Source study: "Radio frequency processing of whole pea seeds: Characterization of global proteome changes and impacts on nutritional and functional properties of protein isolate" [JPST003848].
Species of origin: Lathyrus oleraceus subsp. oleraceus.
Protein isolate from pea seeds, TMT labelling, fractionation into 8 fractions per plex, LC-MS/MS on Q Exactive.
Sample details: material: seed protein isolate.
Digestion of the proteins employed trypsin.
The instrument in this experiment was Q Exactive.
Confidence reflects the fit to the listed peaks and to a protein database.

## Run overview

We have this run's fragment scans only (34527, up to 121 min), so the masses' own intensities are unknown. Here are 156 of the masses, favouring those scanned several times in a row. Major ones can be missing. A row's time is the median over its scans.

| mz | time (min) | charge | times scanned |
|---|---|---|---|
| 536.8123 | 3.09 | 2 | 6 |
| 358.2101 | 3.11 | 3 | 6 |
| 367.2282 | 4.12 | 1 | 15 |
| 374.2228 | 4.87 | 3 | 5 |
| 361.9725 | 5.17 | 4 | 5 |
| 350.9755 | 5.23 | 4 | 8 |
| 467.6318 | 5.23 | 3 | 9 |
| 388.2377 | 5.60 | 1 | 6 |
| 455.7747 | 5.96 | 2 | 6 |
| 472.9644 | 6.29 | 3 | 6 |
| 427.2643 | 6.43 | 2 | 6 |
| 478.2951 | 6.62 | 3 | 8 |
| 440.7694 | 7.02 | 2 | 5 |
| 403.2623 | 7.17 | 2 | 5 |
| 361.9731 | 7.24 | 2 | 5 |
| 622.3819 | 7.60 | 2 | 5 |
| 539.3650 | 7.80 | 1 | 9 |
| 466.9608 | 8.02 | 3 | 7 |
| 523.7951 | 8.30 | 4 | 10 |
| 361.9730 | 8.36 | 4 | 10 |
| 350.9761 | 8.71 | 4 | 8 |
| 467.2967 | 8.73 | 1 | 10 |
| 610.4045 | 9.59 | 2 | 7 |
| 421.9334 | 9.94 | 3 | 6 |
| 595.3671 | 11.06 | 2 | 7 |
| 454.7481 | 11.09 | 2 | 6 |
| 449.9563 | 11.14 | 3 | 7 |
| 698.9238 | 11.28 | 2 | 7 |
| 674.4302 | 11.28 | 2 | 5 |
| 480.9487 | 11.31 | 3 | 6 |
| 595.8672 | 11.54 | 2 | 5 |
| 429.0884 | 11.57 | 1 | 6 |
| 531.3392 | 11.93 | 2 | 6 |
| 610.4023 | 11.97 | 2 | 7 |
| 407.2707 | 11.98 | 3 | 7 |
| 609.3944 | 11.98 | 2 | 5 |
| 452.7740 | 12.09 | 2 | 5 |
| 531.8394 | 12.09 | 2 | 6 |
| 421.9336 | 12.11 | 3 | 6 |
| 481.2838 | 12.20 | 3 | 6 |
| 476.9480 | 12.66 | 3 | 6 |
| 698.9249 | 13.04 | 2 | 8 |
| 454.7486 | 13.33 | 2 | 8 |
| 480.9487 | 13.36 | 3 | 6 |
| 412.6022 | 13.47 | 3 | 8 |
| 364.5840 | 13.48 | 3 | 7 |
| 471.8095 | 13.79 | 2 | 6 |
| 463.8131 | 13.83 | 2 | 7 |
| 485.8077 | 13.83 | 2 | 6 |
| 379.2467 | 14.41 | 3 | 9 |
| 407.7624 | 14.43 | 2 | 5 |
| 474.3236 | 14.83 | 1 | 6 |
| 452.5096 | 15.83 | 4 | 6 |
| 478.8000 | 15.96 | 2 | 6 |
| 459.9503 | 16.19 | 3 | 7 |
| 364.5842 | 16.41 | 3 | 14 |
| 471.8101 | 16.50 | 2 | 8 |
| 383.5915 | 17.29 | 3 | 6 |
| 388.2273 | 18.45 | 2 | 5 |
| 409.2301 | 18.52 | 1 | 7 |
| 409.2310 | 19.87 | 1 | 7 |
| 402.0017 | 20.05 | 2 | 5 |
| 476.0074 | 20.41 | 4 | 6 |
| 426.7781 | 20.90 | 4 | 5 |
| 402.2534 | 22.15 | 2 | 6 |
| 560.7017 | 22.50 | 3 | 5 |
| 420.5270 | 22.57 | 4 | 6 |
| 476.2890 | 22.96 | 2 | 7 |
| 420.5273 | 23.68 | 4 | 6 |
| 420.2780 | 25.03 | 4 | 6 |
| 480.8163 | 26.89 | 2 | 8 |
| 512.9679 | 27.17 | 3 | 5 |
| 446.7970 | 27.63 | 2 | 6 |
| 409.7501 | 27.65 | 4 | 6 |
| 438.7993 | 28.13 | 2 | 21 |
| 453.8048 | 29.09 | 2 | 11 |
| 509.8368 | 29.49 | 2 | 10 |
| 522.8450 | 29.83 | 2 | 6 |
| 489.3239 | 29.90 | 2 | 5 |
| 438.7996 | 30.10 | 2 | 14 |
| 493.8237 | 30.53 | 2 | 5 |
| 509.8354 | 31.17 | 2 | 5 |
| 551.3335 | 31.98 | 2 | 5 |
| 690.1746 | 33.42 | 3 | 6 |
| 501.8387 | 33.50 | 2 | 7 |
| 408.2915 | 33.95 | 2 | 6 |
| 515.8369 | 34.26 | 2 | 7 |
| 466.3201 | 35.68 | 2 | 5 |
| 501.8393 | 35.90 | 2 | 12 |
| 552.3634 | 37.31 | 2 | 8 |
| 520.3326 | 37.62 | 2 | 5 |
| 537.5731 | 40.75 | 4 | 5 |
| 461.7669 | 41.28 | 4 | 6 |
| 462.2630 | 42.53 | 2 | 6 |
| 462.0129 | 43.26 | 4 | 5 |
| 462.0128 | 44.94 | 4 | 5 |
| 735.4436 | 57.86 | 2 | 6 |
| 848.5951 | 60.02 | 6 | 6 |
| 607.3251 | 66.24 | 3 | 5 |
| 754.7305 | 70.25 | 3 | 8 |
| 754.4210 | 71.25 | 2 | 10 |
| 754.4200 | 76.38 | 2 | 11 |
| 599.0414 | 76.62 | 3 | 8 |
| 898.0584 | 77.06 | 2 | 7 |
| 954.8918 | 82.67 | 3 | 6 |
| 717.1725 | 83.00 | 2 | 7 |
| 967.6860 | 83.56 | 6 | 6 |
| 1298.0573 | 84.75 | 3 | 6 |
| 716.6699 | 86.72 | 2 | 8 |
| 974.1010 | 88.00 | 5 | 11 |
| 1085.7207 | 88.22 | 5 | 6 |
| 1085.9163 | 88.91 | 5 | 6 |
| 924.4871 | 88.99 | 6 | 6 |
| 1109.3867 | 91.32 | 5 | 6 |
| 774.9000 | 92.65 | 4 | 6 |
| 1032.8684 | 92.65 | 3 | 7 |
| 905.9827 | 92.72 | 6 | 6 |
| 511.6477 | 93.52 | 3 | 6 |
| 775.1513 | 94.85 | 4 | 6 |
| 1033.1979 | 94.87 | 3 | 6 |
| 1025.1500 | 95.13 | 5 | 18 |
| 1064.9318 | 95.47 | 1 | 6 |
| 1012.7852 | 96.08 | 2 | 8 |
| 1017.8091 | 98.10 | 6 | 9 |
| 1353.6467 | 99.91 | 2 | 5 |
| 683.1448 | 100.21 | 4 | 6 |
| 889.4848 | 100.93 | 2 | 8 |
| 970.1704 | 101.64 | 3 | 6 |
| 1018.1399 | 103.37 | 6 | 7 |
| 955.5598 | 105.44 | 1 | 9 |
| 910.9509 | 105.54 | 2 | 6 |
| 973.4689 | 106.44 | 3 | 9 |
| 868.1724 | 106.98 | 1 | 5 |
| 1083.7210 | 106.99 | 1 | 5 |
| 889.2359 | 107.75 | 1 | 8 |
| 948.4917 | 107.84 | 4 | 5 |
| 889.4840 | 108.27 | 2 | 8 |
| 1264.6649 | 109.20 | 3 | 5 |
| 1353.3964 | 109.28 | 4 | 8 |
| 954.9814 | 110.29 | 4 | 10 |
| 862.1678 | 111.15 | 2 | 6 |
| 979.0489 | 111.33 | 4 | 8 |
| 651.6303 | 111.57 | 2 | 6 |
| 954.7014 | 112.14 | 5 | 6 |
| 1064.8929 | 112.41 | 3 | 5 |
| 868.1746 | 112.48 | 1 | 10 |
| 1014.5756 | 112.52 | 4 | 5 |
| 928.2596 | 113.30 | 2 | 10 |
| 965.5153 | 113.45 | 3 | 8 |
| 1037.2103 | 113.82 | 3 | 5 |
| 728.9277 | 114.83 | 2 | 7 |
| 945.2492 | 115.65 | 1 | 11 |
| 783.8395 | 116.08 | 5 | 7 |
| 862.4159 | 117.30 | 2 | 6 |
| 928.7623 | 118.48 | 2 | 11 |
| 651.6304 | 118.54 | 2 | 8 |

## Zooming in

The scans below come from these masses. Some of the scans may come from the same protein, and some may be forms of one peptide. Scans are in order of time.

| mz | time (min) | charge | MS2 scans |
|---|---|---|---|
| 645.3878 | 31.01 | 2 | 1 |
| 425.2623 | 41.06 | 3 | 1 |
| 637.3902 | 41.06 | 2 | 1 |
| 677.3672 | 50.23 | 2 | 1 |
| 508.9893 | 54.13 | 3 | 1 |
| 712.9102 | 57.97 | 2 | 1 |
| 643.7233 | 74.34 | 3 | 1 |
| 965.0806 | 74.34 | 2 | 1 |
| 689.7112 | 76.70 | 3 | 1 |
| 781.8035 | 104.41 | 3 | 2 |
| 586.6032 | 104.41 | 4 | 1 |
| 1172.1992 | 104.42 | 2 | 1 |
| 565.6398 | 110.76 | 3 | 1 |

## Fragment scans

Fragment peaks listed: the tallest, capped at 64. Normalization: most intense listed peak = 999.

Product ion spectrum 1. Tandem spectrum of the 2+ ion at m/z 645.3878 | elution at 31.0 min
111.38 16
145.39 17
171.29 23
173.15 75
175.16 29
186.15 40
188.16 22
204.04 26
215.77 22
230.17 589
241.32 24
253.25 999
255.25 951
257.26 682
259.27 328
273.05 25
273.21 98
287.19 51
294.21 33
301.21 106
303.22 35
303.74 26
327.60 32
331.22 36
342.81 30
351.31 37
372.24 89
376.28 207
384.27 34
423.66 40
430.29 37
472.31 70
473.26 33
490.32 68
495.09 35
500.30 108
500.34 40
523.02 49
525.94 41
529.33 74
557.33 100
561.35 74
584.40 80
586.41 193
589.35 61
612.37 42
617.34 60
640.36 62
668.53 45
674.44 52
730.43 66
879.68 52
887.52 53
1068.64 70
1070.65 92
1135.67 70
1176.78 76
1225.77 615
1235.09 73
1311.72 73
Candidate: [+229.1629]-AAQGM[+15.9949]PLK[+229.1629] (prob. 90%)
From: T-complex protein 1 subunit alpha (KIW84_071694, A0A9D4VIY4)
Fragment annotation: 376.28 [y1]; 586.41 [y3]; 301.21 [b1]; 372.24 [b2]; 500.30 [b3]; 557.33 [b4]; 640.36 [b5-CH4SO]; 273.21 [a1]; 472.31 [a3]; 529.33 [a4]; 230.17 [tag ion]

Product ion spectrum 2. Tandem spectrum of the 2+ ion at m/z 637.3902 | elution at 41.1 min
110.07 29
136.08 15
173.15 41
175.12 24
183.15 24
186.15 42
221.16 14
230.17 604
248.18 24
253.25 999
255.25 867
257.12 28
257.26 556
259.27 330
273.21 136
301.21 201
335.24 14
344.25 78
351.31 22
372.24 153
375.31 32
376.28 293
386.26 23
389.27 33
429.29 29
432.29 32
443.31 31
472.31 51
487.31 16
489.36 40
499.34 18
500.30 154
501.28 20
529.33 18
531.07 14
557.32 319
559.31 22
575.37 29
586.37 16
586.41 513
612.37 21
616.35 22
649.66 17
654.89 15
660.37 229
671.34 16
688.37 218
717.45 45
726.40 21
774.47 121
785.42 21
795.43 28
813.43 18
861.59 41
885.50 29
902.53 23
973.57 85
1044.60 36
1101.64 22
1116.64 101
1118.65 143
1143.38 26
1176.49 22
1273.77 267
Relative to scan 1, this peptide measures about 16.00 Da lighter. The peaks in common include scan 1's b1, b2, b3, b4, y1 and y3.
Candidate: [+229.1629]-AAQGMPLK[+229.1629] (prob. 99%)
From: T-complex protein 1 subunit alpha (KIW84_071694, A0A9D4VIY4)
Fragment annotation: 376.28 [y1]; 489.36 [y2]; 586.41 [y3]; 717.45 [y4]; 774.47 [y5]; 902.53 [y6]; 973.57 [y7]; 301.21 [b1]; 372.24 [b2]; 500.30 [b3]; 557.32 [b4]; 688.37 [b5]; 785.42 [b6]; 885.50 [y6-NH3]; 671.34 [b5-NH3]; 273.21 [a1]; 344.25 [a2]; 472.31 [a3]; 529.33 [a4]; 660.37 [a5]; 1273.77 [p]; 257.12 [int(AQG)]; 230.17 [tag ion]

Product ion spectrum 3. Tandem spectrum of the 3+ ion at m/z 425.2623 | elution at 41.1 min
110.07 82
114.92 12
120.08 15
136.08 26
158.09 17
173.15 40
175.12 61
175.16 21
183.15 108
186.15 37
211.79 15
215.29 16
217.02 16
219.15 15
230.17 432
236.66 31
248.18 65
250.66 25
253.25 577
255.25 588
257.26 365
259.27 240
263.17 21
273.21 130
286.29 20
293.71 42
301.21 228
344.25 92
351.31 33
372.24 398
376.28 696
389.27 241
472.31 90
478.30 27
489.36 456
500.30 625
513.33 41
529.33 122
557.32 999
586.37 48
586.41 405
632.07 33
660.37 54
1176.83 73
The same neutral mass as scan 2, in a different charge state and at about the same time. The peaks in common include that scan's b1, b2, b3, b4, y1, y2 and y3.
Candidate: [+229.1629]-AAQGMPLK[+229.1629] (prob. 99%)
From: T-complex protein 1 subunit alpha (KIW84_071694, A0A9D4VIY4)
Fragment annotation: 376.28 [y1]; 489.36 [y2]; 586.41 [y3]; 293.71 [y3^2+]; 301.21 [b1]; 372.24 [b2]; 500.30 [b3]; 557.32 [b4]; 273.21 [a1]; 344.25 [a2]; 472.31 [a3]; 529.33 [a4]; 230.17 [tag ion]

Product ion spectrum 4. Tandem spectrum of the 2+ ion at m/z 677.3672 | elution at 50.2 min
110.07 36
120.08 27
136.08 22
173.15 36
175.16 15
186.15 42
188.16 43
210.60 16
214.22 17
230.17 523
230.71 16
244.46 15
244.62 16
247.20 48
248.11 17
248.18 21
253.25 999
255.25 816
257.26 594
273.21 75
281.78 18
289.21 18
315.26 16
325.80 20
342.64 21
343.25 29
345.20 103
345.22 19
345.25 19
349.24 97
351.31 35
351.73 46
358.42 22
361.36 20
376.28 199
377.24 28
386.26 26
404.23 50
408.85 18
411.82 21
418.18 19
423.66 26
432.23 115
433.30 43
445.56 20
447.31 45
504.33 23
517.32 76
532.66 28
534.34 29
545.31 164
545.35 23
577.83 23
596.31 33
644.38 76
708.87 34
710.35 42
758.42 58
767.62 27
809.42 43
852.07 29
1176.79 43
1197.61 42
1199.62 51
Candidate: [+229.1629]-DSLVNC[+45.9877]AK[+229.1629] (prob. 90%)
From: T-complex protein 1 subunit alpha (KIW84_071694, A0A9D4VIY4)
Fragment annotation: 376.28 [y1]; 447.31 [y2]; 596.31 [y3]; 710.35 [y4]; 809.42 [y5]; 345.20 [b1]; 432.23 [b2]; 545.31 [b3]; 644.38 [b4]; 758.42 [b5]; 404.23 [a2]; 517.32 [a3]; 230.17 [tag ion]

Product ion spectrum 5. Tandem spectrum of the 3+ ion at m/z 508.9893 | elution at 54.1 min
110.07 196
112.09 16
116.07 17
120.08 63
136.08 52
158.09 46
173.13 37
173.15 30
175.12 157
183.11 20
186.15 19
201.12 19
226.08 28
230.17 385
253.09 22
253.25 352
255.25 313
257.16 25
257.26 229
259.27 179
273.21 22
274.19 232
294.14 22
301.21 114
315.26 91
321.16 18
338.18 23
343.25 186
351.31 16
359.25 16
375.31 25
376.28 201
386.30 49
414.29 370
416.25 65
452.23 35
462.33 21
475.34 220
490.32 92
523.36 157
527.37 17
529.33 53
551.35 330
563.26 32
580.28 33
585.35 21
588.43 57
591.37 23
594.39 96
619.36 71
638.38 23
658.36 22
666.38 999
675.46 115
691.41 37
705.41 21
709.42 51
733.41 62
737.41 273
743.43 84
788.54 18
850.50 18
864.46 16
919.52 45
Candidate: [+229.1629]-ALHDALSIVK[+229.1629] (prob. 99%)
From: T-complex protein 1 subunit alpha (KIW84_071694, A0A9D4VIY4)
Fragment annotation: 376.28 [y1]; 475.34 [y2]; 588.43 [y3]; 675.46 [y4]; 788.54 [y5]; 301.21 [b1]; 414.29 [b2]; 551.35 [b3]; 666.38 [b4]; 737.41 [b5]; 850.50 [b6]; 359.25 [y1-NH3]; 919.52 [b7-H2O]; 273.21 [a1]; 386.30 [a2]; 523.36 [a3]; 638.38 [a4]; 709.42 [a5]; 173.13 [int(LS-CO)]; 183.11 [int(LS-H2O)]; 201.12 [int(LS)]; 253.09 [int(HD)]; 110.07 [immonium H]; 230.17 [tag ion]

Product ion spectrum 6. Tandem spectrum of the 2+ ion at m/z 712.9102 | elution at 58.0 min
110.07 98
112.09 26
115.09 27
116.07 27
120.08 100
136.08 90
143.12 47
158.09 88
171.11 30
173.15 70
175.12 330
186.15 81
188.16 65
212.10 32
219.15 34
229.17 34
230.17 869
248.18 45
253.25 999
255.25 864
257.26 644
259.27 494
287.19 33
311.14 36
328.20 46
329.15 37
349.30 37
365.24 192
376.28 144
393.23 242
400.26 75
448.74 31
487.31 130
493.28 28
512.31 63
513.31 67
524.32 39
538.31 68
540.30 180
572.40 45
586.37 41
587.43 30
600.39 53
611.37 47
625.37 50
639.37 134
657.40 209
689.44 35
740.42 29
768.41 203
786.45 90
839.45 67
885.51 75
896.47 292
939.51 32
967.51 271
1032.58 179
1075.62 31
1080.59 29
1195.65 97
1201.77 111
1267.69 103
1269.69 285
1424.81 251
Candidate: [+229.1629]-YFVEAGAIAVR (prob. 99%)
From: T-complex protein 1 subunit alpha (KIW84_071694, A0A9D4VIY4)
Fragment annotation: 175.12 [y1]; 586.37 [y6]; 657.40 [y7]; 786.45 [y8]; 885.51 [y9]; 1032.58 [y10]; 393.23 [b1]; 540.30 [b2]; 639.37 [b3]; 768.41 [b4]; 839.45 [b5]; 896.47 [b6]; 967.51 [b7]; 1080.59 [b8]; 158.09 [y1-NH3]; 328.20 [y3-NH3]; 365.24 [a1]; 512.31 [a2]; 611.37 [a3]; 740.42 [a4]; 939.51 [a7]; 1424.81 [p]; 329.15 [int(EAGA)]; 112.09 [immonium R-NH3]; 120.08 [immonium F]; 136.08 [immonium Y]; 230.17 [tag ion]

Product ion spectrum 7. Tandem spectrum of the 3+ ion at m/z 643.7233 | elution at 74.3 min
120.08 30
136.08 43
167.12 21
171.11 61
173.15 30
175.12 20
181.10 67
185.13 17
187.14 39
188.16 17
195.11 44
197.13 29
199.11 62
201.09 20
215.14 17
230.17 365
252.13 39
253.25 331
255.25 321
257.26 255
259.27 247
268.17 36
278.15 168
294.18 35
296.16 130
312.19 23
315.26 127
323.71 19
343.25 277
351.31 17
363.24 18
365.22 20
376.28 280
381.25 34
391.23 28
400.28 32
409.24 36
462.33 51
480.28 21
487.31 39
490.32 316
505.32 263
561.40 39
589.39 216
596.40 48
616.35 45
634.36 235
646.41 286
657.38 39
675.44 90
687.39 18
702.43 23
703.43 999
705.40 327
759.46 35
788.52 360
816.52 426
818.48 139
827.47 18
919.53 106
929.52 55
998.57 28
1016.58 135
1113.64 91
Candidate: [+229.1629]-IFVGGLPPTLAEEK[+229.1629] (prob. 99%)
From: RRM domain-containing protein (KIW84_063745, A0A9D4WCF7)
Fragment annotation: 376.28 [y1]; 505.32 [y2]; 634.36 [y3]; 705.40 [y4]; 818.48 [y5]; 919.53 [y6]; 1016.58 [y7]; 1113.64 [y8]; 343.25 [b1]; 490.32 [b2]; 589.39 [b3]; 646.41 [b4]; 703.43 [b5]; 816.52 [b6]; 487.31 [y2-H2O]; 616.35 [y3-H2O]; 687.39 [y4-H2O]; 998.57 [y7-H2O]; 315.26 [a1]; 462.33 [a2]; 561.40 [a3]; 675.44 [a5]; 788.52 [a6]; 167.12 [int(PP-CO)]; 171.11 [int(GL)]; 181.10 [int(PT-H2O)]; 185.13 [int(LA)]; 187.14 [int(TL-CO)]; 195.11 [int(PP)]; 197.13 [int(TL-H2O)]; 199.11 [int(PT)]; 201.09 [int(AE)]; 215.14 [int(TL)]; 268.17 [int(GLP)]; 278.15 [int(PPT-H2O)]; 294.18 [int(PTL-H2O)]; 296.16 [int(PPT)]; 312.19 [int(PTL)]; 365.22 [int(GLPP)]; 409.24 [int(LPPT)]; 480.28 [int(PPTLA)]; 120.08 [immonium F]; 230.17 [tag ion]

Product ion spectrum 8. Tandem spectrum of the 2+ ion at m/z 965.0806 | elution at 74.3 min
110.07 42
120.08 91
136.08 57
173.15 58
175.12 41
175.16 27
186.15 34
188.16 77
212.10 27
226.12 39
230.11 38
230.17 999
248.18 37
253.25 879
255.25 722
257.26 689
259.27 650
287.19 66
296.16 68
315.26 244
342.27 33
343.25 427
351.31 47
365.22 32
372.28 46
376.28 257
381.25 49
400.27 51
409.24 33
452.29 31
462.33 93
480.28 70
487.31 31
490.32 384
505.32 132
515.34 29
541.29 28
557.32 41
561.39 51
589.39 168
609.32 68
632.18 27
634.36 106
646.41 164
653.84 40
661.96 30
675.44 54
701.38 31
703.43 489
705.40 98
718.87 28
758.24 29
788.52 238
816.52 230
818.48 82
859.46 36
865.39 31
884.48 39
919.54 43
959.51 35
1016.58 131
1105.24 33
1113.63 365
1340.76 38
The same neutral mass as scan 7, in a different charge state and at about the same time. Shared peaks include that scan's y1, y2, y3, y4, y5, y6, y7 and y8.
Candidate: [+229.1629]-IFVGGLPPTLAEEK[+229.1629] (prob. 99%)
From: RRM domain-containing protein (KIW84_063745, A0A9D4WCF7)
Fragment annotation: 376.28 [y1]; 505.32 [y2]; 634.36 [y3]; 705.40 [y4]; 818.48 [y5]; 919.54 [y6]; 1016.58 [y7]; 1113.63 [y8]; 557.32 [y8^2+]; 1340.76 [y11]; 343.25 [b1]; 490.32 [b2]; 589.39 [b3]; 646.41 [b4]; 703.43 [b5]; 816.52 [b6]; 487.31 [y2-H2O]; 315.26 [a1]; 462.33 [a2]; 561.39 [a3]; 675.44 [a5]; 788.52 [a6]; 296.16 [int(PPT)]; 365.22 [int(GLPP)]; 409.24 [int(LPPT)]; 480.28 [int(PPTLA)]; 609.32 [int(PPTLAE)]; 120.08 [immonium F]; 230.17 [tag ion]

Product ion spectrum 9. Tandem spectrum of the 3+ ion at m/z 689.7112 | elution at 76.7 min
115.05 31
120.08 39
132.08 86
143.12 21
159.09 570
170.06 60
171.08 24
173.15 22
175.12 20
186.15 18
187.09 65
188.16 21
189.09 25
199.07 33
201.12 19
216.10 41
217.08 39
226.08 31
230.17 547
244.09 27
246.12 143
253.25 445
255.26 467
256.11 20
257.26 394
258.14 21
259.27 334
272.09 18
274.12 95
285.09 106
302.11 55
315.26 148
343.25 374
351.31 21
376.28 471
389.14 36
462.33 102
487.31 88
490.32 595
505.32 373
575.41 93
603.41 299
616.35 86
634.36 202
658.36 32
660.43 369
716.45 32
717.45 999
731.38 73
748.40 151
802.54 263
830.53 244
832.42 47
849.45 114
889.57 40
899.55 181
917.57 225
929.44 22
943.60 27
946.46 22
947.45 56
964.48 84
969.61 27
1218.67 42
Candidate: [+229.1629]-LFIGGISWDTNEEK[+229.1629] (prob. 99%)
From: RRM domain-containing protein (KIW84_063745, A0A9D4WCF7)
Fragment annotation: 376.28 [y1]; 505.32 [y2]; 634.36 [y3]; 748.40 [y4]; 849.45 [y5]; 964.48 [y6]; 343.25 [b1]; 490.32 [b2]; 603.41 [b3]; 660.43 [b4]; 717.45 [b5]; 830.53 [b6]; 917.57 [b7]; 1218.67 [b9]; 487.31 [y2-H2O]; 616.35 [y3-H2O]; 731.38 [y4-NH3]; 832.42 [y5-NH3]; 946.46 [y6-H2O]; 947.45 [y6-NH3]; 899.55 [b7-H2O]; 315.26 [a1]; 462.33 [a2]; 575.41 [a3]; 802.54 [a6]; 889.57 [a7]; 115.05 [int(GG)]; 189.09 [int(DT-CO)]; 199.07 [int(DT-H2O)]; 201.12 [int(IS)]; 216.10 [int(TN)]; 217.08 [int(DT)]; 226.08 [int(NE-H2O)]; 244.09 [int(NE)]; 246.12 [int(SW-CO)]; 256.11 [int(SW-H2O)]; 258.14 [int(GIS)]; 274.12 [int(SW)]; 302.11 [int(WD)]; 389.14 [int(SWD)]; 120.08 [immonium F]; 159.09 [immonium W]; 230.17 [tag ion]

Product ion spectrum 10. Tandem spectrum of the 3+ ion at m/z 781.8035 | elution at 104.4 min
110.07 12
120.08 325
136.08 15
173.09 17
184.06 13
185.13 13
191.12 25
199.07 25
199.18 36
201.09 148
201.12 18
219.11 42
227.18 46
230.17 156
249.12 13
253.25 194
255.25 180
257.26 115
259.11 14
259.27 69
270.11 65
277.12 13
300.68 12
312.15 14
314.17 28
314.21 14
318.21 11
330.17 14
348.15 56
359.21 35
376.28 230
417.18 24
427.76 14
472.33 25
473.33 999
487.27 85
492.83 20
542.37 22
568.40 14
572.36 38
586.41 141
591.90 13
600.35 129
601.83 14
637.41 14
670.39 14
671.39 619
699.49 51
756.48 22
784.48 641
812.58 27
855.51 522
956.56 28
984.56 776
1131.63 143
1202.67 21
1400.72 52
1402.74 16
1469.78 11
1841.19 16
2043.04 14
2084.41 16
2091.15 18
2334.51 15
Candidate: [+229.1629]-EQLAIAEFAESLLIIPK[+229.1629] (prob. 99%)
From: T-complex protein 1 subunit alpha (KIW84_071694, A0A9D4VIY4)
Fragment annotation: 376.28 [y1]; 473.33 [y2]; 586.41 [y3]; 699.49 [y4]; 812.58 [y5]; 359.21 [b1]; 487.27 [b2]; 600.35 [b3]; 671.39 [b4]; 784.48 [b5]; 855.51 [b6]; 984.56 [b7]; 1131.63 [b8]; 1202.67 [b9]; 568.40 [y3-H2O]; 1400.72 [b11-H2O]; 572.36 [a3]; 756.48 [a5]; 956.56 [a7]; 173.09 [int(AE-CO)]; 185.13 [int(LA)]; 191.12 [int(FA-CO)]; 199.18 [int(LL-CO)]; 201.09 [int(AE)]; 201.12 [int(SL)]; 219.11 [int(FA)]; 227.18 [int(LL)]; 249.12 [int(EF-CO)]; 259.11 [int(EF-H2O)]; 277.12 [int(EF)]; 312.15 [int(ESL-H2O)]; 314.17 [int(IAE)]; 314.21 [int(SLL)]; 330.17 [int(ESL)]; 348.15 [int(AEF)]; 120.08 [immonium F]; 230.17 [tag ion]

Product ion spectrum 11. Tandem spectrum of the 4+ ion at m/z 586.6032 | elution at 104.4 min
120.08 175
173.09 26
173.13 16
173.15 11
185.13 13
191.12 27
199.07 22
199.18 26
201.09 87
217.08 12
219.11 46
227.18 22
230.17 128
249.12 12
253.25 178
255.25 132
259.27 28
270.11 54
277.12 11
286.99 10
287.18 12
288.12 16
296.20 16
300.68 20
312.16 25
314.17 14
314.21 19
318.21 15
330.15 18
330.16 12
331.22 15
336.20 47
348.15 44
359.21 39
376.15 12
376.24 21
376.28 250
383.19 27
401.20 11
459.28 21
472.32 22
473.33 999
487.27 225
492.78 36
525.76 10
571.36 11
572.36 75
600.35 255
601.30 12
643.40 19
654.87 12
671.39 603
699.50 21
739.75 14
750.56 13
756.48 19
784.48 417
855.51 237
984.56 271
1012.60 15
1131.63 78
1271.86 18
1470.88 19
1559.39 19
The same neutral mass as scan 10, at another charge and at about the same time. Shared peaks include that scan's b4, b5, b6, b7, b8, y1, y2 and y4.
Candidate: [+229.1629]-EQLAIAEFAESLLIIPK[+229.1629] (prob. 99%)
From: T-complex protein 1 subunit alpha (KIW84_071694, A0A9D4VIY4)
Fragment annotation: 376.28 [y1]; 473.33 [y2]; 699.50 [y4]; 359.21 [b1]; 487.27 [b2]; 600.35 [b3]; 671.39 [b4]; 784.48 [b5]; 855.51 [b6]; 984.56 [b7]; 1131.63 [b8]; 1470.88 [y11-H2O]; 331.22 [a1]; 459.28 [a2]; 572.36 [a3]; 643.40 [a4]; 756.48 [a5]; 173.09 [int(AE-CO)]; 185.13 [int(LA)]; 191.12 [int(FA-CO)]; 199.07 [int(ES-H2O)]; 199.18 [int(LL-CO)]; 201.09 [int(AE)]; 217.08 [int(ES)]; 219.11 [int(FA)]; 227.18 [int(LL)]; 249.12 [int(EF-CO)]; 270.11 [int(AES-H2O)]; 277.12 [int(EF)]; 288.12 [int(AES)]; 296.20 [int(SLL-H2O)]; 312.16 [int(ESL-H2O)]; 314.17 [int(IAE)]; 314.21 [int(SLL)]; 330.15 [int(AEF-H2O)]; 330.16 [int(ESL)]; 348.15 [int(AEF)]; 401.20 [int(AESL)]; 120.08 [immonium F]; 230.17 [tag ion]

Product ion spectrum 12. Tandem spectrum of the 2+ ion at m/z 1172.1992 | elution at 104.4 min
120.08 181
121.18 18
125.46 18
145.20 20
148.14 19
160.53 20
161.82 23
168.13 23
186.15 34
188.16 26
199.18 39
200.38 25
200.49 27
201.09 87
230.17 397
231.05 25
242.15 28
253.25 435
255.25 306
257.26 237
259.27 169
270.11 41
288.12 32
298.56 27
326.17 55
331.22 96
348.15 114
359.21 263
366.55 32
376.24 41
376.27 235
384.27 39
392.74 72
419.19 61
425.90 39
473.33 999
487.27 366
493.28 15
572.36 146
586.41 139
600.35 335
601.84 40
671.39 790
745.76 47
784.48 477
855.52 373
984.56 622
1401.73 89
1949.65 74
Same neutral mass as scan 11, in a different charge state and at about the same time. Shared peaks include that scan's b2, b3, b4, b5, b6, b7, y1 and y2.
Candidate: [+229.1629]-EQLAIAEFAESLLIIPK[+229.1629] (prob. 99%)
From: T-complex protein 1 subunit alpha (KIW84_071694, A0A9D4VIY4)
Fragment annotation: 376.27 [y1]; 473.33 [y2]; 586.41 [y3]; 359.21 [b1]; 487.27 [b2]; 600.35 [b3]; 671.39 [b4]; 784.48 [b5]; 855.52 [b6]; 984.56 [b7]; 331.22 [a1]; 572.36 [a3]; 201.09 [int(AE)]; 242.15 [int(QL)]; 270.11 [int(AES-H2O)]; 288.12 [int(AES)]; 348.15 [int(AEF)]; 419.19 [int(AEFA)]; 120.08 [immonium F]; 230.17 [tag ion]

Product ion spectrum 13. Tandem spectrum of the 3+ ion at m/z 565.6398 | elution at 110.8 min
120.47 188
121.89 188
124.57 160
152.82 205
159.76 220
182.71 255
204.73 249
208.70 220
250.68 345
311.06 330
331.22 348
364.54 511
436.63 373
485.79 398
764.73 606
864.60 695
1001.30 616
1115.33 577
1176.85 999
Candidate: not identified

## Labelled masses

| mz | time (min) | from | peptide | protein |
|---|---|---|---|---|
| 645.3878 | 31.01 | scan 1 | [+229.1629]-AAQGM[+15.9949]PLK[+229.1629] | T-complex protein 1 subunit alpha (A0A9D4VIY4) |
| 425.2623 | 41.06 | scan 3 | [+229.1629]-AAQGMPLK[+229.1629] | T-complex protein 1 subunit alpha (A0A9D4VIY4) |
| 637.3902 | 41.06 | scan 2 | [+229.1629]-AAQGMPLK[+229.1629] | T-complex protein 1 subunit alpha (A0A9D4VIY4) |
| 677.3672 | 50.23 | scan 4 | [+229.1629]-DSLVNC[+45.9877]AK[+229.1629] | T-complex protein 1 subunit alpha (A0A9D4VIY4) |
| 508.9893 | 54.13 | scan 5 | [+229.1629]-ALHDALSIVK[+229.1629] | T-complex protein 1 subunit alpha (A0A9D4VIY4) |
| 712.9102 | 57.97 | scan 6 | [+229.1629]-YFVEAGAIAVR | T-complex protein 1 subunit alpha (A0A9D4VIY4) |
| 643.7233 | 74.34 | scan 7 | [+229.1629]-IFVGGLPPTLAEEK[+229.1629] | RRM domain-containing protein (A0A9D4WCF7) |
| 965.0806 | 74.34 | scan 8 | [+229.1629]-IFVGGLPPTLAEEK[+229.1629] | RRM domain-containing protein (A0A9D4WCF7) |
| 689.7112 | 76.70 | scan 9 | [+229.1629]-LFIGGISWDTNEEK[+229.1629] | RRM domain-containing protein (A0A9D4WCF7) |
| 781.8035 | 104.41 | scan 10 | [+229.1629]-EQLAIAEFAESLLIIPK[+229.1629] | T-complex protein 1 subunit alpha (A0A9D4VIY4) |
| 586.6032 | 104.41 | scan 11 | [+229.1629]-EQLAIAEFAESLLIIPK[+229.1629] | T-complex protein 1 subunit alpha (A0A9D4VIY4) |
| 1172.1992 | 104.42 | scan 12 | [+229.1629]-EQLAIAEFAESLLIIPK[+229.1629] | T-complex protein 1 subunit alpha (A0A9D4VIY4) |
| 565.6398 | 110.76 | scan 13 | unassigned | - |

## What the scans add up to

- Scans 1, 2, 3, 4, 5, 6, 10, 11 and 12: 5 peptides of T-complex protein 1 subunit alpha (KIW84_071694, A0A9D4VIY4). These scans cover residues 149-156, 224-231, 302-312, 394-403 and 437-453 of its 544 residues.
- Scans 7, 8 and 9: 2 peptides of RRM domain-containing protein (KIW84_063745, A0A9D4WCF7). These scans cover residues 8-21 and 114-127 of its 479 residues.